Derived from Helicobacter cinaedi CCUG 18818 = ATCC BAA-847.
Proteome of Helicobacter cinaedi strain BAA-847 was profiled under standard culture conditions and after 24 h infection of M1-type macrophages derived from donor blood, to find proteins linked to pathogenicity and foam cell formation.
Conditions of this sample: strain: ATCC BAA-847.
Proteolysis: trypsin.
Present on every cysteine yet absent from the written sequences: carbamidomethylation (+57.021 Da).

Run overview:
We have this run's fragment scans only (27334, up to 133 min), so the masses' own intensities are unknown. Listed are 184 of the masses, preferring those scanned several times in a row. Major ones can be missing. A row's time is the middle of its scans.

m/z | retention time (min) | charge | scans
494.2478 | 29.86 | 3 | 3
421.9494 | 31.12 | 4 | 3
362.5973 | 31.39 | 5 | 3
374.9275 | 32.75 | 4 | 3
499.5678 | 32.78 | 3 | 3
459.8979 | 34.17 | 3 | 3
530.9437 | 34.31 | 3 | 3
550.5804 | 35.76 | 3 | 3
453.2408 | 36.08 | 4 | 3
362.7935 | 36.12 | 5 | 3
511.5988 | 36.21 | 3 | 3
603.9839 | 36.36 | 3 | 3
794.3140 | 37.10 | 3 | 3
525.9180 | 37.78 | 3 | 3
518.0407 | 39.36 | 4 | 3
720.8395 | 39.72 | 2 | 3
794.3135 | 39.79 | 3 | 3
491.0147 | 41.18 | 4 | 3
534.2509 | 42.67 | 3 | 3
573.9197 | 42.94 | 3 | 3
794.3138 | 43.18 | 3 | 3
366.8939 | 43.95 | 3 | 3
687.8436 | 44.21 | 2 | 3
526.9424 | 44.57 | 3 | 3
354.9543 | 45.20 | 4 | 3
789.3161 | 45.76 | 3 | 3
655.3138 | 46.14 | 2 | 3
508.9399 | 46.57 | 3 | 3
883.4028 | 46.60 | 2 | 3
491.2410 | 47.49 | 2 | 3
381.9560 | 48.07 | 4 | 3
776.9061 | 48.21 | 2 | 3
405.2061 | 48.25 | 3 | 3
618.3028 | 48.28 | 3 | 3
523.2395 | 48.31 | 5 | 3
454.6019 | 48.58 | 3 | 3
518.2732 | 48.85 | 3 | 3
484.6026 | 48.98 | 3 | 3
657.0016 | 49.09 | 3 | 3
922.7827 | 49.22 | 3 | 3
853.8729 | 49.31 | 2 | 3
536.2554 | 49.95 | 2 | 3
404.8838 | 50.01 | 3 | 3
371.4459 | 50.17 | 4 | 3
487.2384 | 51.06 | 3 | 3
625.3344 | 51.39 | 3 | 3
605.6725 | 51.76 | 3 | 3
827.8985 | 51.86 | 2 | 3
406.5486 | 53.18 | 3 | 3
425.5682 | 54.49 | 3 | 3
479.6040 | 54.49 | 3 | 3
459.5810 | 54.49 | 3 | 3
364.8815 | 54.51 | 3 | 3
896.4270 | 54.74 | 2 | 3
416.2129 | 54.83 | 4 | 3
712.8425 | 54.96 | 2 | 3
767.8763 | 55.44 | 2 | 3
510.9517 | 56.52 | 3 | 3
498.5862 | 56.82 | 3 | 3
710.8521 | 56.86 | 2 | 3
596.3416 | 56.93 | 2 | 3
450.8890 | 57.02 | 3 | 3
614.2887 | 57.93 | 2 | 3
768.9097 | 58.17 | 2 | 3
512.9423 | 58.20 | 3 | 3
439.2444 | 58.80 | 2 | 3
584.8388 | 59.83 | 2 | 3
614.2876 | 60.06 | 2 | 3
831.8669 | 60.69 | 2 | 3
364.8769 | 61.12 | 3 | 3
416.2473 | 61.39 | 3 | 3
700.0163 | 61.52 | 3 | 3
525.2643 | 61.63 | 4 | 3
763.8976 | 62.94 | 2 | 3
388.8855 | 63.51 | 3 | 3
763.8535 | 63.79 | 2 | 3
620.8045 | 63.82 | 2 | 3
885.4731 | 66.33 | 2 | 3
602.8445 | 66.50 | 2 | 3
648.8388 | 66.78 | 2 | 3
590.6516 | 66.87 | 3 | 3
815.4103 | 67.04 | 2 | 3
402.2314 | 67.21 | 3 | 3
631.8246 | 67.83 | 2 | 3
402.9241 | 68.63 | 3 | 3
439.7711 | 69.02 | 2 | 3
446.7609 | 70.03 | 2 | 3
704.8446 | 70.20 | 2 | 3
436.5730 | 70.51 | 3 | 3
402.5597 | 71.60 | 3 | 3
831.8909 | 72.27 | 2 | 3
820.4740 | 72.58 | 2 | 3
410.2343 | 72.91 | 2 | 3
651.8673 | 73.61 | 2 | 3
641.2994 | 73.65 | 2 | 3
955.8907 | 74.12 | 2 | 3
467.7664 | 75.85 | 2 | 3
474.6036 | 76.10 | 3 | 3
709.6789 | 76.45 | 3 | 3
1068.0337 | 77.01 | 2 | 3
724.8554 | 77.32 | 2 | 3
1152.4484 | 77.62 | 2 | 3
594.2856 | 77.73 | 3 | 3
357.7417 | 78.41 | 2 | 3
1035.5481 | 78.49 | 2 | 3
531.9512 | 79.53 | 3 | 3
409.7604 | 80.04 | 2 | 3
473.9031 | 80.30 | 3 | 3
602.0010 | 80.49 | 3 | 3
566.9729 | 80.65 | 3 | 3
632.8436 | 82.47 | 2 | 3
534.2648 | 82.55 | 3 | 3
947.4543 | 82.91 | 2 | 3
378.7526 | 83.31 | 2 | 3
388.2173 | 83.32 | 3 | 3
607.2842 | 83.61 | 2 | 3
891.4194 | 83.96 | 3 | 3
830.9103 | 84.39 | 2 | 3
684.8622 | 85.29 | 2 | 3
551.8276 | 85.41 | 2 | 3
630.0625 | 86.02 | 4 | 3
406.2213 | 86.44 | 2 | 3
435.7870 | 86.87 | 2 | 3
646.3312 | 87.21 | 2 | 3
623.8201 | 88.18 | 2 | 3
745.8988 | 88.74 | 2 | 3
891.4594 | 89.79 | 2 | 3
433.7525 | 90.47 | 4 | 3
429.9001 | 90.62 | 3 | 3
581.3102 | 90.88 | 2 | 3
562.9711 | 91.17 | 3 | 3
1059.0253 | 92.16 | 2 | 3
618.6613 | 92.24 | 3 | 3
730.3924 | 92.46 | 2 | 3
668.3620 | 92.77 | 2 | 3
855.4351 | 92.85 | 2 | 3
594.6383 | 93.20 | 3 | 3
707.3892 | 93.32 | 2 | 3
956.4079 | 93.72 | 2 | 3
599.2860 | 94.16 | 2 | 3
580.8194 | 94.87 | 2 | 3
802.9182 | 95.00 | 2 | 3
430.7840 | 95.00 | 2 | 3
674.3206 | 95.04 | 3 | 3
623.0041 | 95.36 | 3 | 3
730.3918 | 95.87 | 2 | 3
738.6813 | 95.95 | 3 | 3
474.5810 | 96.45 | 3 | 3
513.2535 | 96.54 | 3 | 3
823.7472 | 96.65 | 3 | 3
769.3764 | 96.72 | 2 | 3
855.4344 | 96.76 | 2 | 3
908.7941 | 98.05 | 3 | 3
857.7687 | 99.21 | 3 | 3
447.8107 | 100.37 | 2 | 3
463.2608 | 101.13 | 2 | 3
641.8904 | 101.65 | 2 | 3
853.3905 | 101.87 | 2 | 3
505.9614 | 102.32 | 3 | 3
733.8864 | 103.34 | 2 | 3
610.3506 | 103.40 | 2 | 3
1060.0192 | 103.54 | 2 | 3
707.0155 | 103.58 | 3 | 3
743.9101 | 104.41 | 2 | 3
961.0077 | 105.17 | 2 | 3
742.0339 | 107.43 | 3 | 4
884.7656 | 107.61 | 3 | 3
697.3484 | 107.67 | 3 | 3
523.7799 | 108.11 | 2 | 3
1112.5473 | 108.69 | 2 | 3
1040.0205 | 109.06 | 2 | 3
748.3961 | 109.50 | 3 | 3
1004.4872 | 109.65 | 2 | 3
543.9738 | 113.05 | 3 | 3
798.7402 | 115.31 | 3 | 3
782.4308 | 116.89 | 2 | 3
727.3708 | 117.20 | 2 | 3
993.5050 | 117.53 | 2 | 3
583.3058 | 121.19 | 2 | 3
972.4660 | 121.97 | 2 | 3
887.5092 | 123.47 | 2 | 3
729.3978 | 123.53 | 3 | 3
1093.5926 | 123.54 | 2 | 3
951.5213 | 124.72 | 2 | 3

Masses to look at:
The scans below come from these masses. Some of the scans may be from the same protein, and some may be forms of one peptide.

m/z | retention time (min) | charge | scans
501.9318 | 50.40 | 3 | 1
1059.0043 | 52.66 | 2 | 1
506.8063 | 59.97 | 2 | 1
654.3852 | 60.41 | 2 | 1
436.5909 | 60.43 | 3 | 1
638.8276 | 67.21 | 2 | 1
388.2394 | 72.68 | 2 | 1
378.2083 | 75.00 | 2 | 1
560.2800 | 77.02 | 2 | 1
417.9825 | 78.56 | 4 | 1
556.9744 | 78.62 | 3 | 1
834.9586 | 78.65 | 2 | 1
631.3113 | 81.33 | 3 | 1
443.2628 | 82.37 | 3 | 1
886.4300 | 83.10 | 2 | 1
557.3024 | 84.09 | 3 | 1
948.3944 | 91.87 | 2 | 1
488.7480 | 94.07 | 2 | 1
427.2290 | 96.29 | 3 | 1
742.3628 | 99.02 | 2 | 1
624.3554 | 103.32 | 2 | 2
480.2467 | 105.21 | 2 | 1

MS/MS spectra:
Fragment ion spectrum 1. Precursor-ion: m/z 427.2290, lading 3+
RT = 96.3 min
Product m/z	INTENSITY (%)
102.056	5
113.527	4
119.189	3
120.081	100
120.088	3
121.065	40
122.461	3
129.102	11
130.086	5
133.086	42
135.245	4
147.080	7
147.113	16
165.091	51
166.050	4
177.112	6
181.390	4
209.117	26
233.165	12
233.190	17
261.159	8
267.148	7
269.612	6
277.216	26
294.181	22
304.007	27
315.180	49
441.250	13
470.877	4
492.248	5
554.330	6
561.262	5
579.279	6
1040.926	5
Likeliest peptide: KAYESFLFFK (prob. 0.99)
Protein: Periplasmic protein (HCBAA847_2177, A0AAI8MKV1)
Peaks accounted for:
102.06 Imm-E
120.08 Imm-F
129.10 y1-H2O
130.09 y1-NH3
147.11 y1
294.18 y2
441.25 y3
492.25 b4
554.33 y4
561.26 b5-H2O
579.28 b5

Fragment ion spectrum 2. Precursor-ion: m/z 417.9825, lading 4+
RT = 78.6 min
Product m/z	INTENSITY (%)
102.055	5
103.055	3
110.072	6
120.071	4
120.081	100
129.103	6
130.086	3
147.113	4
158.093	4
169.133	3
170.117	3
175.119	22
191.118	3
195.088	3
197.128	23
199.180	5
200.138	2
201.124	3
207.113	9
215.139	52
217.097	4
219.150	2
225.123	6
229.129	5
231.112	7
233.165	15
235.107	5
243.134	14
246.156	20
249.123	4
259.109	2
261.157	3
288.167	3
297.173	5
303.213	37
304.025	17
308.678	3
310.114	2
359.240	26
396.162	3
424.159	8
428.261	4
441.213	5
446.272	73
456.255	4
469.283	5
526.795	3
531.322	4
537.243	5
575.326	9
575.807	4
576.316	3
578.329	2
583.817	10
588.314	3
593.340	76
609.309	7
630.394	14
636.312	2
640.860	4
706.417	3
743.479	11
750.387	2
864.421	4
Likeliest peptide: LEFINDGHIVLDKR (prob. 0.99)
Protein: Periplasmic protein (HCBAA847_2177, A0AAI8MKV1)
Peaks accounted for:
102.06 Imm-E
110.07 Imm-H
120.08 Imm-F
158.09 y1-NH3
175.12 y1
195.09 int GH
215.14 a2
225.12 b2-H2O
243.13 b2
303.21 y2
310.11 int DGH
424.16 int NDGH
469.28 y8++
526.80 y9++
531.32 y4
583.82 y10++
630.39 y5
743.48 y6

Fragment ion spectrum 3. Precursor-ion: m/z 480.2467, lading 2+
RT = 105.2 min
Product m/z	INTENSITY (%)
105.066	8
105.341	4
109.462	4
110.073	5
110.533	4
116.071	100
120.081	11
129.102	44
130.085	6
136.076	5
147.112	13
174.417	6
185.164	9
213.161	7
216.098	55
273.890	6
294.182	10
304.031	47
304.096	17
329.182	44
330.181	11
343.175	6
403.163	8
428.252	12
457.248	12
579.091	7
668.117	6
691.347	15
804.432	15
Likeliest peptide: SQLVMGDLP (prob. 0.98)
Protein: Periplasmic protein (HCBAA847_2177, A0AAI8MKV1)
Peaks accounted for:
116.07 y1
185.16 int LV-CO
213.16 int LV
216.10 b2
304.10 int MGD
329.18 b3
403.16 int VMGD
428.25 b4

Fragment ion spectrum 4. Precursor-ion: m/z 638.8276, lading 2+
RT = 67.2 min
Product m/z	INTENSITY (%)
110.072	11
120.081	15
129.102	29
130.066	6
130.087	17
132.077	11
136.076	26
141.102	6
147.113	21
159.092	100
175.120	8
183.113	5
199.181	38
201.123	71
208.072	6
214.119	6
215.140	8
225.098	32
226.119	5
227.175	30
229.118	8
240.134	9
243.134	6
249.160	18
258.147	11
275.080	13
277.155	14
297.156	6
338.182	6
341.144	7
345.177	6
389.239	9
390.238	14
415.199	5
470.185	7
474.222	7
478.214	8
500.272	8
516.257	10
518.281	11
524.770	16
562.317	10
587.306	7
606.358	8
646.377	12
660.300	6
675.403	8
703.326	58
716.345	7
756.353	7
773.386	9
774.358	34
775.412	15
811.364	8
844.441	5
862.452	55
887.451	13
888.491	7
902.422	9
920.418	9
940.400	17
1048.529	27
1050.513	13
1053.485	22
Likeliest peptide: DLWSEKELEK (prob. 0.99)
Protein: Type III restriction enzyme, res subunit (HCBAA847_2192, A0AAI8MKW2)
Peaks accounted for:
129.10 y1-H2O
130.09 y1-NH3
147.11 y1
159.09 Imm-W
201.12 a2
229.12 b2
258.15 y2-H2O
345.18 int SEK
389.24 y3
415.20 b3
474.22 int SEKE
500.27 y4-H2O
516.26 y8-NH3++
518.28 y4
524.77 y8++
646.38 y5
775.41 y6
844.44 y7-H2O
862.45 y7
1048.53 y8

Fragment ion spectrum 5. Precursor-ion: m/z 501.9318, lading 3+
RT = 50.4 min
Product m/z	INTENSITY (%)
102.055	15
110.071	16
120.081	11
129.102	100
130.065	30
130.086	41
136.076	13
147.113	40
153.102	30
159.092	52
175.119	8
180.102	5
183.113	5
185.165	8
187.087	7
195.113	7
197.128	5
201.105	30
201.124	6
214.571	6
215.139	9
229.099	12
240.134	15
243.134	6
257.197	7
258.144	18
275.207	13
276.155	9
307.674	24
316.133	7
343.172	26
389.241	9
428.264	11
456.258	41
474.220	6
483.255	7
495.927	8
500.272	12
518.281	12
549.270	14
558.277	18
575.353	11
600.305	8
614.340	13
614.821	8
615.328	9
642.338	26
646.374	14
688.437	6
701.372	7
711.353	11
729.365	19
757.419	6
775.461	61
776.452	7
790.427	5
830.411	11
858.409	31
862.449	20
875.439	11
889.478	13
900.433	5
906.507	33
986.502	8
Compared with scan 4, this peptide measures about 227.13 Da heavier. Recurring here: scan 4's y1, y3, y4, y5 and y7. Moved by the same mass: that scan's b2 to 456.26 (b4 here), b3 to 642.34 (b5 here).
Likeliest peptide: ARDLWSEKELEK (prob. 0.99)
Protein: Type III restriction enzyme, res subunit (HCBAA847_2192, A0AAI8MKW2)
Peaks accounted for:
102.06 Imm-E
129.10 y1-H2O
130.09 y1-NH3
147.11 y1
159.09 Imm-W
215.14 int EL-CO
243.13 int EL
258.14 y2-H2O
276.16 y2
343.17 b3
389.24 y3
428.26 a4
456.26 b4
474.22 int SEKE
495.93 precursor-H2O+++
500.27 y4-H2O
518.28 y4
549.27 b9-H2O++
558.28 b9++
614.34 a5
614.82 b10++
615.33 b10++ isotope
642.34 b5
646.37 y5
701.37 a6
711.35 b6-H2O
729.37 b6
830.41 a7
858.41 b7
862.45 y7
986.50 b8

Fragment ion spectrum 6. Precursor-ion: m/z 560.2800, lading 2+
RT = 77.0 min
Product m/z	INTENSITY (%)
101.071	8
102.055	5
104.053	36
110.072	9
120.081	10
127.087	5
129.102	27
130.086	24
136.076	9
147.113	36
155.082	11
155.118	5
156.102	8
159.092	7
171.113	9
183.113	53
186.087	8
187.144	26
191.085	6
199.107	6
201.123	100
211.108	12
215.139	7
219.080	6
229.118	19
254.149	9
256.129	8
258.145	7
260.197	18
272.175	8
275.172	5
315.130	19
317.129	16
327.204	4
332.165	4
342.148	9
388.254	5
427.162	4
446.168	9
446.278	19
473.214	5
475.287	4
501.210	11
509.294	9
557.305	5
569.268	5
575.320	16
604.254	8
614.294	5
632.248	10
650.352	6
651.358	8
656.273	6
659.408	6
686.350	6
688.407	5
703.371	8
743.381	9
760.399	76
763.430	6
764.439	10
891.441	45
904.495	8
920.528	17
Likeliest peptide: EVMGQEWIK (prob. 0.99)
Protein: Periplasmic protein (HCBAA847_2177, A0AAI8MKV1)
Peaks accounted for:
101.07 Imm-Q
102.06 a1
104.05 Imm-M
129.10 y1-H2O
130.09 y1-NH3
147.11 y1
159.09 Imm-W
186.09 int GQ
201.12 a2
211.11 b2-H2O
229.12 b2
260.20 y2
315.13 int GQE
317.13 int MGQ
332.17 a3
342.15 b3-H2O
446.17 int MGQE
446.28 y3
501.21 int GQEW
557.31 y4-H2O
575.32 y4
656.27 b6-H2O
686.35 y5-NH3
703.37 y5
760.40 y6
891.44 y7

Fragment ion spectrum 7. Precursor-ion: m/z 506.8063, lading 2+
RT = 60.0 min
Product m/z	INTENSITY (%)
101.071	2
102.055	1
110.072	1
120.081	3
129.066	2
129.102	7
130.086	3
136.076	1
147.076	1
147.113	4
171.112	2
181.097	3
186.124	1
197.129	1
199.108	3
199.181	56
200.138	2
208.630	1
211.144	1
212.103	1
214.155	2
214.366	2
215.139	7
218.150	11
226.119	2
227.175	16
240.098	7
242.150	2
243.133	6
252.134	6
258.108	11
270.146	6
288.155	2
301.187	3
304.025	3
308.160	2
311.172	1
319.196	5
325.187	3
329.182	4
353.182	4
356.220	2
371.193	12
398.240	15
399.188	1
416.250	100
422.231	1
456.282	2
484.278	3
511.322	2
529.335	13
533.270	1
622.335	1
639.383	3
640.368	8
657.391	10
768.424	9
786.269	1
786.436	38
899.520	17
Likeliest peptide: ILEQIPTAK (prob. 0.99)
Protein: Periplasmic protein (HCBAA847_2177, A0AAI8MKV1)
Peaks accounted for:
101.07 Imm-Q
102.06 Imm-E
129.10 y1-H2O
130.09 y1-NH3
147.11 y1
171.11 int PT-CO
181.10 int PT-H2O
199.11 int PT
199.18 a2
200.14 y2-H2O
208.63 y4++
211.14 int IP
214.16 int QI-CO
215.14 int LE-CO
218.15 y2
227.18 b2
240.10 int EQ-H2O
242.15 int QI
243.13 int LE
252.13 int PTA-H2O
258.11 int EQ
270.15 int PTA
301.19 y3-H2O
319.20 y3
353.18 int LEQ-H2O
356.22 b3
371.19 int LEQ
398.24 y4-H2O
416.25 y4
456.28 a4
484.28 b4
511.32 y5-H2O
529.34 y5
639.38 y6-H2O
640.37 y6-NH3
657.39 y6
768.42 y7-H2O
786.44 y7
899.52 y8

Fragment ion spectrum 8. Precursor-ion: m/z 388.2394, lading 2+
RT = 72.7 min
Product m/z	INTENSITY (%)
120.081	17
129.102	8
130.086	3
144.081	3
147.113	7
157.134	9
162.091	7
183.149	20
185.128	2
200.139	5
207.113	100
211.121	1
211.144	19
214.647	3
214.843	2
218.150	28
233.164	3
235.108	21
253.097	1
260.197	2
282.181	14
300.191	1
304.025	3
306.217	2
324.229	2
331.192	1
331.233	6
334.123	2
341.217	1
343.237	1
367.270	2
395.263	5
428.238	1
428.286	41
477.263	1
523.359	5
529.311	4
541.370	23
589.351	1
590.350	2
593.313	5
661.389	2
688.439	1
Likeliest peptide: LSPFLAK (prob. 0.30) or LSFPLAK (prob. 0.05)
The peaks leave doubt about the order of one residue pair.
Protein: Periplasmic protein (HCBAA847_2177, A0AAI8MKV1), if the peptide is right
Peaks accounted for under the best match:
120.08 Imm-F
129.10 y1-H2O
130.09 y1-NH3
147.11 y1
200.14 y2-H2O
218.15 y2
331.23 y3

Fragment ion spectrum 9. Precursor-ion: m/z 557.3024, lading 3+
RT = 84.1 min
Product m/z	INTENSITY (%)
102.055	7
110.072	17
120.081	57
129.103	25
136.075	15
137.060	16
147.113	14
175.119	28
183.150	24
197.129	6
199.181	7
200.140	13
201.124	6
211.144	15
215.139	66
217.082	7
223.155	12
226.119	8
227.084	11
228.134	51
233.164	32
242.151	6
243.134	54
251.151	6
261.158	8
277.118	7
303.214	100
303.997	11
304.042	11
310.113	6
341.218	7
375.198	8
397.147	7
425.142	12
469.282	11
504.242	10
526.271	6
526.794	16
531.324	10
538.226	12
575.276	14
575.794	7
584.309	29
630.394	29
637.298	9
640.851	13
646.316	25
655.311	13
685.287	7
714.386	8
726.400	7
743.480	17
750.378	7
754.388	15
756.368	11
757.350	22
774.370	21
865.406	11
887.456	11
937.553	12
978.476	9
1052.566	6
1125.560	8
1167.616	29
Against scan 2, the neutral mass is about 0.98 Da heavier. Recurring here: scan 2's b2, y1, y2, y4, y5, y6, y8++ and y9++. Moved by the same mass, divided by the ion's charge: scan 2's y10++ to 584.31.
Likeliest peptide: LEFIN[Deamidated]DGHIVLDKR (prob. 0.99)
Protein: Periplasmic protein (HCBAA847_2177, A0AAI8MKV1)
Peaks accounted for:
102.06 Imm-E
110.07 Imm-H
120.08 Imm-F
175.12 y1
215.14 a2
223.16 int HI-CO
233.16 int FI-CO
243.13 b2
251.15 int HI
261.16 int FI
277.12 int EF
303.21 y2
310.11 int DGH
425.14 int N[Deamidated]DGH
469.28 y8++
526.79 y9++
531.32 y4
575.79 y10-NH3++
584.31 y10++
630.39 y5
640.85 y11++
714.39 y12++
743.48 y6
937.55 y8
1167.62 y10

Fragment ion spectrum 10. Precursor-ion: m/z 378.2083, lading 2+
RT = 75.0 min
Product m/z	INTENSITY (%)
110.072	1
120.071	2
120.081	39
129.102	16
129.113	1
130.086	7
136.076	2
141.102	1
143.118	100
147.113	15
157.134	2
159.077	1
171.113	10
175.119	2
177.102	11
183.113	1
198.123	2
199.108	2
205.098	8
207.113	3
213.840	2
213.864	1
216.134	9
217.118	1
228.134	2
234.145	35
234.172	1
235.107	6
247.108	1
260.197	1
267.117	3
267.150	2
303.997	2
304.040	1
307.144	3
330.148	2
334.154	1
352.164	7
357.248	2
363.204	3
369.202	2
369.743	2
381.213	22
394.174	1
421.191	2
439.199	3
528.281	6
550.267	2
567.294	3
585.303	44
Likeliest peptide: GLGFFSK (prob. 0.99)
Protein: Type III restriction enzyme, res subunit (HCBAA847_2192, A0AAI8MKW2)
Peaks accounted for:
120.08 Imm-F
129.10 y1-H2O
130.09 y1-NH3
143.12 a2
147.11 y1
171.11 b2
177.10 int GF-CO
205.10 int GF
207.11 int FS-CO
216.13 y2-H2O
217.12 y2-NH3
228.13 b3
234.15 y2
235.11 int FS
352.16 int GFF
363.20 y3-H2O
369.20 precursor-H2O++
381.21 y3
439.20 int GFFS
528.28 y4
567.29 y5-H2O
585.30 y5

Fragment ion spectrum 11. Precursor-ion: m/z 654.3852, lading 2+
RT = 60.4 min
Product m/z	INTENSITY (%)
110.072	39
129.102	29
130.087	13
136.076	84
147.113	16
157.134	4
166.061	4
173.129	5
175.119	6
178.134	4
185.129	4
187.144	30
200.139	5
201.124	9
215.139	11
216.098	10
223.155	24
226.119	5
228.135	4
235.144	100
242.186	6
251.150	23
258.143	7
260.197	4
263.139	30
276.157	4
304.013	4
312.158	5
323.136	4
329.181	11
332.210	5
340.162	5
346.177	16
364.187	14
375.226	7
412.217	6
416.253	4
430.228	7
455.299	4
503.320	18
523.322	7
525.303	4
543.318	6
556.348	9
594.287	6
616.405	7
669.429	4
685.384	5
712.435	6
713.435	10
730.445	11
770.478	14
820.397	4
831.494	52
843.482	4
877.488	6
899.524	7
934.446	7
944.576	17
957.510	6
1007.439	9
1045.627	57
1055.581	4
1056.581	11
Likeliest peptide: YVTITNIKVEK (prob. 0.99)
Protein: Periplasmic protein (HCBAA847_2177, A0AAI8MKV1)
Peaks accounted for:
129.10 y1-H2O
130.09 y1-NH3
136.08 Imm-Y
147.11 y1
173.13 int VT-CO
187.14 int TI-CO
200.14 int NI-CO
201.12 int VT
215.14 int TI
216.10 int TN
228.14 int NI
235.14 a2
242.19 int IK
258.14 y2-H2O
263.14 b2
276.16 y2
329.18 int ITN
346.18 b3-H2O
364.19 b3
375.23 y3
416.25 y7++
430.23 int TITN
455.30 int NIKV
503.32 y4
523.32 y9++
616.41 y5
712.44 y6-H2O
730.45 y6
831.49 y7
944.58 y8
1045.63 y9

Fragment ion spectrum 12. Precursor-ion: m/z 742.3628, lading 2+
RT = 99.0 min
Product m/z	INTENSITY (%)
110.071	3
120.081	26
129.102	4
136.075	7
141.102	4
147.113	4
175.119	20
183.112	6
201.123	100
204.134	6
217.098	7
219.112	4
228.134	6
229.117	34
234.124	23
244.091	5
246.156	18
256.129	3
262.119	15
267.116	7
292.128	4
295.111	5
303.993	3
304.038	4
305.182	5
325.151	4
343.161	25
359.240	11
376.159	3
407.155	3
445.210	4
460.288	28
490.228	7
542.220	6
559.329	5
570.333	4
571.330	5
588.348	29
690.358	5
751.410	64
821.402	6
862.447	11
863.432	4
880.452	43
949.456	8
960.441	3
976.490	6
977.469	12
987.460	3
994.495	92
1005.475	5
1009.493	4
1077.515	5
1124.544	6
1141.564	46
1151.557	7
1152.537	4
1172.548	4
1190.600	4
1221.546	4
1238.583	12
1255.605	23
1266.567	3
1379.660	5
Likeliest peptide: DLNFNEYQTLAR (prob. 0.99)
Protein: Periplasmic protein (HCBAA847_2177, A0AAI8MKV1)
Peaks accounted for:
120.08 Imm-F
136.08 Imm-Y
175.12 y1
201.12 a2
228.13 int LN
229.12 b2
234.12 int NF-CO
244.09 int NE
246.16 y2
262.12 int NF
292.13 int YQ
325.15 b3-H2O
343.16 b3
359.24 y3
376.16 int NFN
407.16 int NEY
460.29 y4
490.23 b4
570.33 y5-H2O
588.35 y5
751.41 y6
862.45 y7-H2O
863.43 y7-NH3
880.45 y7
976.49 y8-H2O
977.47 y8-NH3
994.50 y8
1124.54 y9-NH3
1141.56 y9
1221.55 b10-NH3
1255.61 y10

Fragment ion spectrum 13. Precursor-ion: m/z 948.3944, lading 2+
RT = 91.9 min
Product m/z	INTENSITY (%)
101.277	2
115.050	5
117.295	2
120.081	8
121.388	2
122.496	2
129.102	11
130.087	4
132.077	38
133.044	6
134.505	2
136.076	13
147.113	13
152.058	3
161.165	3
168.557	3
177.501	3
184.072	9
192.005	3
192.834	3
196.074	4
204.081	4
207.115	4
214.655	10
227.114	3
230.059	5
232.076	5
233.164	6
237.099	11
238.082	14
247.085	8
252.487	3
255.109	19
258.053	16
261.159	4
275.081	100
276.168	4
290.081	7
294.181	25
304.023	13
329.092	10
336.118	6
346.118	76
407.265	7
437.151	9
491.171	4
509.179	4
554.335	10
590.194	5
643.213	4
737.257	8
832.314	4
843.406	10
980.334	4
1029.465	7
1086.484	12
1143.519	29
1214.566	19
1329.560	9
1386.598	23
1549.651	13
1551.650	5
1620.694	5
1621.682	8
Likeliest peptide: NCAYGDAGGGECEFIFK picked at isotope +1 (prob. 0.99)
Protein: Periplasmic protein (HCBAA847_2177, A0AAI8MKV1)
Peaks accounted for:
115.05 int GG
120.08 Imm-F
129.10 y1-H2O
130.09 y1-NH3
133.04 Imm-C(cam)
136.08 Imm-Y
147.11 y1
204.08 int CA-CO
232.08 int CA
233.16 int FI-CO
247.09 a2
258.05 b2-NH3
261.16 int FI
275.08 b2
276.17 y2-H2O
290.08 int EC
294.18 y2
329.09 b3-NH3
336.12 int YGD
346.12 b3
407.27 y3
437.15 int CEF
491.17 b4-H2O
509.18 b4
554.34 y4
843.41 y6
1029.47 y8
1086.48 y9
1143.52 y10
1214.57 y11
1329.56 y12
1386.60 y13
1549.65 y14
1620.69 y15

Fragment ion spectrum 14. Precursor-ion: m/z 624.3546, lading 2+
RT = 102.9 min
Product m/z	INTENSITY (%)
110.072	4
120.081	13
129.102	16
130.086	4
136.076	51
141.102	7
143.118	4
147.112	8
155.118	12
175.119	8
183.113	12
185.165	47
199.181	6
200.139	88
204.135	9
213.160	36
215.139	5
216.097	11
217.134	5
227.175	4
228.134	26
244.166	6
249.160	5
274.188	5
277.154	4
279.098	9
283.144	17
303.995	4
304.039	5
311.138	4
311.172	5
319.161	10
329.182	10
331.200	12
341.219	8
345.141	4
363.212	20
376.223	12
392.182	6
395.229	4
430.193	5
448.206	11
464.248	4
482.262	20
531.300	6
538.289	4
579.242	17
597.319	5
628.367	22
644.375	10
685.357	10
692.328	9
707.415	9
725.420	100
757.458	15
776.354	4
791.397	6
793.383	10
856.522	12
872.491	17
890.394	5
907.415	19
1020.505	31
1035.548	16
Likeliest peptide: VLYFPPSLSPK (prob. 0.99)
Protein: Periplasmic protein (HCBAA847_2177, A0AAI8MKV1)
Peaks accounted for:
120.08 Imm-F
129.10 y1-H2O
130.09 y1-NH3
136.08 Imm-Y
147.11 y1
185.17 a2
213.16 b2
244.17 y2
249.16 int LY-CO
277.15 int LY
283.14 int YF-CO
311.14 int YF
331.20 y3
363.21 y7++
376.22 b3
395.23 int PPSL
482.26 int PPSLS
628.37 y6
707.42 y7-H2O
725.42 y7
872.49 y8
1035.55 y9

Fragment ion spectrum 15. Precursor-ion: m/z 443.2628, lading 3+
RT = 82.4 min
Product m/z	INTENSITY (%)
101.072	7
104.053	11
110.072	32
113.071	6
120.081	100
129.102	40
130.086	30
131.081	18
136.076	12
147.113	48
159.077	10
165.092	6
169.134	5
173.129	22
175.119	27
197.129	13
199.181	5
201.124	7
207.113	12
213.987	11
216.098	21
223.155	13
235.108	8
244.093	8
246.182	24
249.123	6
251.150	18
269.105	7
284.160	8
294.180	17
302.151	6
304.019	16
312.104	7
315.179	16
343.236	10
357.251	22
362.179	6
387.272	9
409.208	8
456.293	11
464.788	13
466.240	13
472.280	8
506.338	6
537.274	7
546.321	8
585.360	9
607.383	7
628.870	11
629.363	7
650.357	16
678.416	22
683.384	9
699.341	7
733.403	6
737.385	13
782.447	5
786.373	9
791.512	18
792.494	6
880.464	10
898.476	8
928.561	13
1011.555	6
Likeliest peptide: ASQLHIATFIVK (prob. 0.99)
Protein: Type III restriction enzyme, res subunit (HCBAA847_2192, A0AAI8MKW2)
Peaks accounted for:
101.07 Imm-Q
110.07 Imm-H
120.08 Imm-F
129.10 y1-H2O
130.09 y1-NH3
131.08 a2
147.11 y1
159.08 b2
216.10 int SQ
223.16 int LH-CO
246.18 y2
249.12 int TF
251.15 int LH
464.79 y8++
466.24 int SQLH
506.34 y4
537.27 b5
585.36 y10++
607.38 y5
628.87 y11++
650.36 b6
678.42 y6
791.51 y7
928.56 y8

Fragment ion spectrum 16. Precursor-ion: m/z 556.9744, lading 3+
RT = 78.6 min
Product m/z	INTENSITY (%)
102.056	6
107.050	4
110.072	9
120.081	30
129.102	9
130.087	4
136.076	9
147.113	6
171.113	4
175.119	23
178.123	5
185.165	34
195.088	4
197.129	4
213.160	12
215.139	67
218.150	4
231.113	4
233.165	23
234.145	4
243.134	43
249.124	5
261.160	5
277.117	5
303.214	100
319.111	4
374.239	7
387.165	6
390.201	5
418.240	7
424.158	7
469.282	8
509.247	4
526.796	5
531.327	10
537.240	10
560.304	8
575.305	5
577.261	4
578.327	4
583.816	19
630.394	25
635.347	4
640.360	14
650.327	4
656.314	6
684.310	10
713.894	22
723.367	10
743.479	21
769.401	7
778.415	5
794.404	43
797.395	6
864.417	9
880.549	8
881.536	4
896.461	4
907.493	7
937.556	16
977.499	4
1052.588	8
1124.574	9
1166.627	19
Same neutral mass as scan 2, at another charge and at about the same time. The peaks in common include scan 2's y1, y2, y4, y5, y6, y8++, y9++ and y10++.
Likeliest peptide: LEFINDGHIVLDKR (prob. 0.99)
Protein: Periplasmic protein (HCBAA847_2177, A0AAI8MKV1)
Peaks accounted for:
102.06 Imm-E
110.07 Imm-H
120.08 Imm-F
175.12 y1
185.17 int IV-CO
195.09 int GH
213.16 int IV
215.14 a2
233.17 int FI-CO
243.13 b2
249.12 int EF-CO
261.16 int FI
277.12 int EF
303.21 y2
390.20 b3
418.24 y3
424.16 int NDGH
469.28 y8++
526.80 y9++
531.33 y4
575.31 y10-NH3++
583.82 y10++
630.39 y5
640.36 y11++
713.89 y12++
743.48 y6
778.42 y13++
937.56 y8
1052.59 y9
1166.63 y10

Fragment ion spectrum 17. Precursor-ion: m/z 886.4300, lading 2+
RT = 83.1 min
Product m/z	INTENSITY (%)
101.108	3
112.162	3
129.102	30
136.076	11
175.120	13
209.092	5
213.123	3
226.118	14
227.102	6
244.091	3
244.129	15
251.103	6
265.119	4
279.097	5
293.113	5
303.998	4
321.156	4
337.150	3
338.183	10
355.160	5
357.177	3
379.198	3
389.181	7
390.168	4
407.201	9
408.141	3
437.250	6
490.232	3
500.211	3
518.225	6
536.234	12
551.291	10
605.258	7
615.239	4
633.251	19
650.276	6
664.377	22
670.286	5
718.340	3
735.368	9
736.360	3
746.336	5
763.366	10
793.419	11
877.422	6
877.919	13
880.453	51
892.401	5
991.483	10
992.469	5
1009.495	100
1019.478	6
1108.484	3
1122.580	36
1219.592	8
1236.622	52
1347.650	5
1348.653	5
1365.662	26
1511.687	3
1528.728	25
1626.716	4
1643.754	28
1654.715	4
Likeliest peptide: KDYENIESELNVYR (prob. 0.99)
Protein: Periplasmic protein (HCBAA847_2177, A0AAI8MKV1)
Peaks accounted for:
101.11 a1
136.08 Imm-Y
175.12 y1
226.12 b2-H2O
227.10 b2-NH3
244.09 int EN
244.13 b2
251.10 int DY-CO
265.12 int YE-CO
279.10 int DY
293.11 int YE
321.16 y2-NH3
338.18 y2
357.18 int ENI
379.20 a3
389.18 b3-H2O
390.17 b3-NH3
408.14 int DYE
437.25 y3
518.23 b4-H2O
536.23 b4
551.29 y4
633.25 b5-NH3
650.28 b5
664.38 y5
735.37 a6
746.34 b6-NH3
763.37 b6
793.42 y6
877.42 precursor-H2O++
877.92 precursor-NH3++
880.45 y7
892.40 b7
991.48 y8-H2O
992.47 y8-NH3
1009.50 y8
1108.48 b9
1122.58 y9
1219.59 y10-NH3
1236.62 y10
1347.65 y11-H2O
1348.65 y11-H2O isotope
1365.66 y11
1511.69 y12-NH3
1528.73 y12
1626.72 y13-NH3
1643.75 y13

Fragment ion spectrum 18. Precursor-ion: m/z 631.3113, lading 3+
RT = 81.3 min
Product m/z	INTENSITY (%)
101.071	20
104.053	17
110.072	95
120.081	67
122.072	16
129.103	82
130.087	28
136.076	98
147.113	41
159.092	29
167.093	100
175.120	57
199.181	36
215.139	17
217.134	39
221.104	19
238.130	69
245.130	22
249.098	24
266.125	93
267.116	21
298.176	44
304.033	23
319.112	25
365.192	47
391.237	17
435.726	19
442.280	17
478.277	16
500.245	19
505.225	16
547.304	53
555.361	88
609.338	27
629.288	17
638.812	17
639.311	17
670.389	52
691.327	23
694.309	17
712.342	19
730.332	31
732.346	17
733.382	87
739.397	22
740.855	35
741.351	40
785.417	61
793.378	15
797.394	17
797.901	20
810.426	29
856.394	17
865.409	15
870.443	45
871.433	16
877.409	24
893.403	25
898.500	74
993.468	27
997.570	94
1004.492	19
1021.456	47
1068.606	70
Likeliest peptide: DRLDETYQHWCVIR picked at isotope +1 (prob. 0.90)
Protein: Type III restriction enzyme, res subunit (HCBAA847_2192, A0AAI8MKW2)
Peaks accounted for:
101.07 Imm-Q
110.07 Imm-H
136.08 Imm-Y
159.09 Imm-W
175.12 y1
435.73 y6++
500.25 b4
547.30 y4
629.29 b5
730.33 b6
733.38 y5
865.41 a7
870.44 y6
893.40 b7
993.47 a8
1021.46 b8

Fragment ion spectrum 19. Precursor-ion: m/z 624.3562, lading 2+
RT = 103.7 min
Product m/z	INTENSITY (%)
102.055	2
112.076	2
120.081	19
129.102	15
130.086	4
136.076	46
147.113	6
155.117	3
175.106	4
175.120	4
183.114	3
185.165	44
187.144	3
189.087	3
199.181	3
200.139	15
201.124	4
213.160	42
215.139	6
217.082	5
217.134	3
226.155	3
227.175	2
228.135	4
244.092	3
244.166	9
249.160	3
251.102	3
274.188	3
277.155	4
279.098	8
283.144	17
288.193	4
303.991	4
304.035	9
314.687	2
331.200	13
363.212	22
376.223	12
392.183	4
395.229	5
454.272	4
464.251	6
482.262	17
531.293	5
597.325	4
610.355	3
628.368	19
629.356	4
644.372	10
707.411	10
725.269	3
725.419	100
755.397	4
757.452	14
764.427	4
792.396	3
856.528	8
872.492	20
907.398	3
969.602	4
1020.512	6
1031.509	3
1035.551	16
The same precursor as scan 14. Recurring here: that scan's y1, y2, y3, y6, y7, y7++, y8 and y9.
Likeliest peptide: VLYFPPSLSPK (prob. 0.99)
Protein: Periplasmic protein (HCBAA847_2177, A0AAI8MKV1)
Peaks accounted for:
120.08 Imm-F
129.10 y1-H2O
130.09 y1-NH3
136.08 Imm-Y
147.11 y1
183.11 int SL-H2O
185.17 a2
201.12 int SL
213.16 b2
226.16 y2-H2O
244.17 y2
249.16 int LY-CO
277.16 int LY
314.69 y6++
331.20 y3
363.21 y7++
376.22 b3
395.23 int PPSL
482.26 int PPSLS
610.36 y6-H2O
628.37 y6
707.41 y7-H2O
725.42 y7
872.49 y8
1035.55 y9

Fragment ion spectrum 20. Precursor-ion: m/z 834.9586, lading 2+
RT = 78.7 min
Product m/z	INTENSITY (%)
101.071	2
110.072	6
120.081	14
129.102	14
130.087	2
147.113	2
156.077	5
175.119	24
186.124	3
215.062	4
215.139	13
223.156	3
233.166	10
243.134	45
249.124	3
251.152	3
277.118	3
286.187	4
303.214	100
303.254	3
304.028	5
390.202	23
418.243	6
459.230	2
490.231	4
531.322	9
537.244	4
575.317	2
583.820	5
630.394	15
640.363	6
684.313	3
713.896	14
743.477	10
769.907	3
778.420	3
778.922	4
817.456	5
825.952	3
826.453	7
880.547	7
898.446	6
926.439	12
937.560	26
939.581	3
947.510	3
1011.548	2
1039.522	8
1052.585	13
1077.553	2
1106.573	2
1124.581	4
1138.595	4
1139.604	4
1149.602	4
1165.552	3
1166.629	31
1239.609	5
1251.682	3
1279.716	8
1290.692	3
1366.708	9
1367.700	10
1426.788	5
The same neutral mass as scan 16, at another charge and at about the same time. The peaks in common include scan 16's y6, y8, y9, y10, y10++, y11++, y12++ and y13++.
Likeliest peptide: LEFINDGHIVLDKR (prob. 0.99)
Protein: Periplasmic protein (HCBAA847_2177, A0AAI8MKV1)
Peaks accounted for:
110.07 Imm-H
120.08 Imm-F
175.12 y1
215.14 a2
223.16 int HI-CO
243.13 b2
249.12 int EF-CO
251.15 int HI
277.12 int EF
286.19 y2-NH3
303.21 y2
390.20 b3
418.24 y3
490.23 int FIND
531.32 y4
583.82 y10++
630.39 y5
640.36 y11++
713.90 y12++
743.48 y6
769.91 y13-NH3++
778.42 y13++
778.92 y13++ isotope
825.95 precursor-H2O++
826.45 precursor-NH3++
880.55 y7
898.45 a8
926.44 b8
937.56 y8
1039.52 b9
1052.59 y9
1138.60 b10
1139.60 b10 isotope
1149.60 y10-NH3
1166.63 y10
1251.68 b11
1279.72 y11
1366.71 b12
1367.70 b12 isotope
1426.79 y12

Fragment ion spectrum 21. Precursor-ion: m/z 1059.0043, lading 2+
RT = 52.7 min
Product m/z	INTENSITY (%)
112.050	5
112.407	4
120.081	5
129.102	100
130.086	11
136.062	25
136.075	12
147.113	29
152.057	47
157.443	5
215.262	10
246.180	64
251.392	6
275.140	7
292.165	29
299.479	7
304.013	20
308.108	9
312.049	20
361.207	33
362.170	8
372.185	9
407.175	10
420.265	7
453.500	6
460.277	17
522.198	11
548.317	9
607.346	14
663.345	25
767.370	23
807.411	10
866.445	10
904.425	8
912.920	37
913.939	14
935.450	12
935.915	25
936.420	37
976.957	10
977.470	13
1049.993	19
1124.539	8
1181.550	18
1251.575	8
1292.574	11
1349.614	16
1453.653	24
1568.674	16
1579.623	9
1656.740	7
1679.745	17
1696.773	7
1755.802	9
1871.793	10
Likeliest peptide: unassigned

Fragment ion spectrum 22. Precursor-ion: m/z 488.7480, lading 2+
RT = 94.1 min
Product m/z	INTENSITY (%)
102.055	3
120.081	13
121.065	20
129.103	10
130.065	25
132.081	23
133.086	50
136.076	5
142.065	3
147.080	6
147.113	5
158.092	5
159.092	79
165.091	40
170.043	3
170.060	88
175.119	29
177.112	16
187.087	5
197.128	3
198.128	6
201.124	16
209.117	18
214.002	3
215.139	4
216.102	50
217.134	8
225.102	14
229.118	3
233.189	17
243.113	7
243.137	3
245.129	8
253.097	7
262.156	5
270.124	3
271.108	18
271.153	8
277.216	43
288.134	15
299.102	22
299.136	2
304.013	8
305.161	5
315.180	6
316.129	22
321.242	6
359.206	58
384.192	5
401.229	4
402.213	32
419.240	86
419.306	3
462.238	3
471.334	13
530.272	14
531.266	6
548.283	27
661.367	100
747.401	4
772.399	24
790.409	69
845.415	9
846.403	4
Likeliest peptide: WEIEPFR (prob. 0.99)
Protein: Type III restriction enzyme, res subunit (HCBAA847_2192, A0AAI8MKW2)
Peaks accounted for:
102.06 Imm-E
120.08 Imm-F
158.09 y1-NH3
159.09 Imm-W
175.12 y1
217.13 int PF-CO
245.13 int PF
288.13 a2
305.16 y2-NH3
316.13 b2
401.23 y3-H2O
402.21 y3-NH3
419.24 y3
530.27 y4-H2O
548.28 y4
661.37 y5
772.40 y6-H2O
790.41 y6

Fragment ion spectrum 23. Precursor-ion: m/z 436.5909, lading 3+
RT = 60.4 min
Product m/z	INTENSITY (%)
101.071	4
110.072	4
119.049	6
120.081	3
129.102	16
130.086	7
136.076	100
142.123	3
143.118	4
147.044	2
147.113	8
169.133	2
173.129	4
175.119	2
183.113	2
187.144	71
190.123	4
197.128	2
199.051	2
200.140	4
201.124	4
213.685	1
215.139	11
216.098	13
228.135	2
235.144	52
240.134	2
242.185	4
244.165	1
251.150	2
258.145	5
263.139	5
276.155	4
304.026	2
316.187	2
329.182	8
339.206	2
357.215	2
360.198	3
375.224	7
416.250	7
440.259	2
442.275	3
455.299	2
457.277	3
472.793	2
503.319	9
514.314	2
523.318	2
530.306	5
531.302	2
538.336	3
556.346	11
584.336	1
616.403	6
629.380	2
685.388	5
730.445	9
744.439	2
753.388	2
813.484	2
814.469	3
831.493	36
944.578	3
Same neutral mass as scan 11, at another charge and at about the same time. Shared peaks include scan 11's y3, y4, y5, y6, y7, y7++, y8 and y9++.
Likeliest peptide: YVTITNIKVEK (prob. 0.99)
Protein: Periplasmic protein (HCBAA847_2177, A0AAI8MKV1)
Peaks accounted for:
129.10 y1-H2O
130.09 y1-NH3
136.08 Imm-Y
147.11 y1
173.13 int VT-CO
183.11 int VT-H2O
187.14 int TI-CO
197.13 int TI-H2O
200.14 int NI-CO
201.12 int VT
215.14 int TI
216.10 int TN
228.14 int NI
235.14 a2
242.19 int IK
258.15 y2-H2O
263.14 b2
276.16 y2
316.19 int TIT
329.18 int ITN
357.22 y3-H2O
375.22 y3
416.25 y7++
455.30 int NIKV
457.28 int TNIK
472.79 y8++
503.32 y4
514.31 y9-H2O++
523.32 y9++
616.40 y5
730.45 y6
813.48 y7-H2O
814.47 y7-NH3
831.49 y7
944.58 y8

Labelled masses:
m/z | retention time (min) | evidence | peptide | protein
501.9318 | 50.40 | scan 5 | ARDLWSEKELEK | Type III restriction enzyme, res subunit (A0AAI8MKW2)
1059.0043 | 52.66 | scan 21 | unassigned | -
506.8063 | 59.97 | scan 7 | ILEQIPTAK | Periplasmic protein (A0AAI8MKV1)
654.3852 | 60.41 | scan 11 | YVTITNIKVEK | Periplasmic protein (A0AAI8MKV1)
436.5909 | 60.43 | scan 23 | YVTITNIKVEK | Periplasmic protein (A0AAI8MKV1)
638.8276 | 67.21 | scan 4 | DLWSEKELEK | Type III restriction enzyme, res subunit (A0AAI8MKW2)
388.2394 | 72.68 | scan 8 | LSPFLAK (only a guess) | Periplasmic protein (A0AAI8MKV1), if the peptide is right
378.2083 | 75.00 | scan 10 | GLGFFSK | Type III restriction enzyme, res subunit (A0AAI8MKW2)
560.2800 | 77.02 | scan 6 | EVMGQEWIK | Periplasmic protein (A0AAI8MKV1)
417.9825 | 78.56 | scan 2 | LEFINDGHIVLDKR | Periplasmic protein (A0AAI8MKV1)
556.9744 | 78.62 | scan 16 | LEFINDGHIVLDKR | Periplasmic protein (A0AAI8MKV1)
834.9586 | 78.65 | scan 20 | LEFINDGHIVLDKR | Periplasmic protein (A0AAI8MKV1)
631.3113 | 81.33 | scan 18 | DRLDETYQHWCVIR picked at isotope +1 | Type III restriction enzyme, res subunit (A0AAI8MKW2)
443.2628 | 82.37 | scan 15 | ASQLHIATFIVK | Type III restriction enzyme, res subunit (A0AAI8MKW2)
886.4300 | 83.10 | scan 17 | KDYENIESELNVYR | Periplasmic protein (A0AAI8MKV1)
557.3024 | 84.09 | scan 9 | LEFIN[Deamidated]DGHIVLDKR | Periplasmic protein (A0AAI8MKV1)
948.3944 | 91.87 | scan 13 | NCAYGDAGGGECEFIFK picked at isotope +1 | Periplasmic protein (A0AAI8MKV1)
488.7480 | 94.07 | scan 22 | WEIEPFR | Type III restriction enzyme, res subunit (A0AAI8MKW2)
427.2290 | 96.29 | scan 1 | KAYESFLFFK | Periplasmic protein (A0AAI8MKV1)
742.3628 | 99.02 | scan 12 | DLNFNEYQTLAR | Periplasmic protein (A0AAI8MKV1)
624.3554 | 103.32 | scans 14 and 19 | VLYFPPSLSPK | Periplasmic protein (A0AAI8MKV1)
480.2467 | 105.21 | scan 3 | SQLVMGDLP | Periplasmic protein (A0AAI8MKV1)

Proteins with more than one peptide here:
- Scans 1, 2, 3, 6, 7, 9, 11, 12, 13, 14, 16, 17, 19, 20 and 23: 10 peptides of Periplasmic protein (HCBAA847_2177, A0AAI8MKV1). These scans cover residues 51-62, 144-153, 171-187, 228-241, 287-297, 307-320, 340-348, 386-405 and 420-428 of its 428 residues. Scan 8 may belong here too.
- Scans 4, 5, 10, 15, 18 and 22: 6 peptides of Type III restriction enzyme, res subunit (HCBAA847_2192, A0AAI8MKW2). These scans cover residues 676-687, 700-706, 714-725, 756-769 and 854-860 of its 877 residues.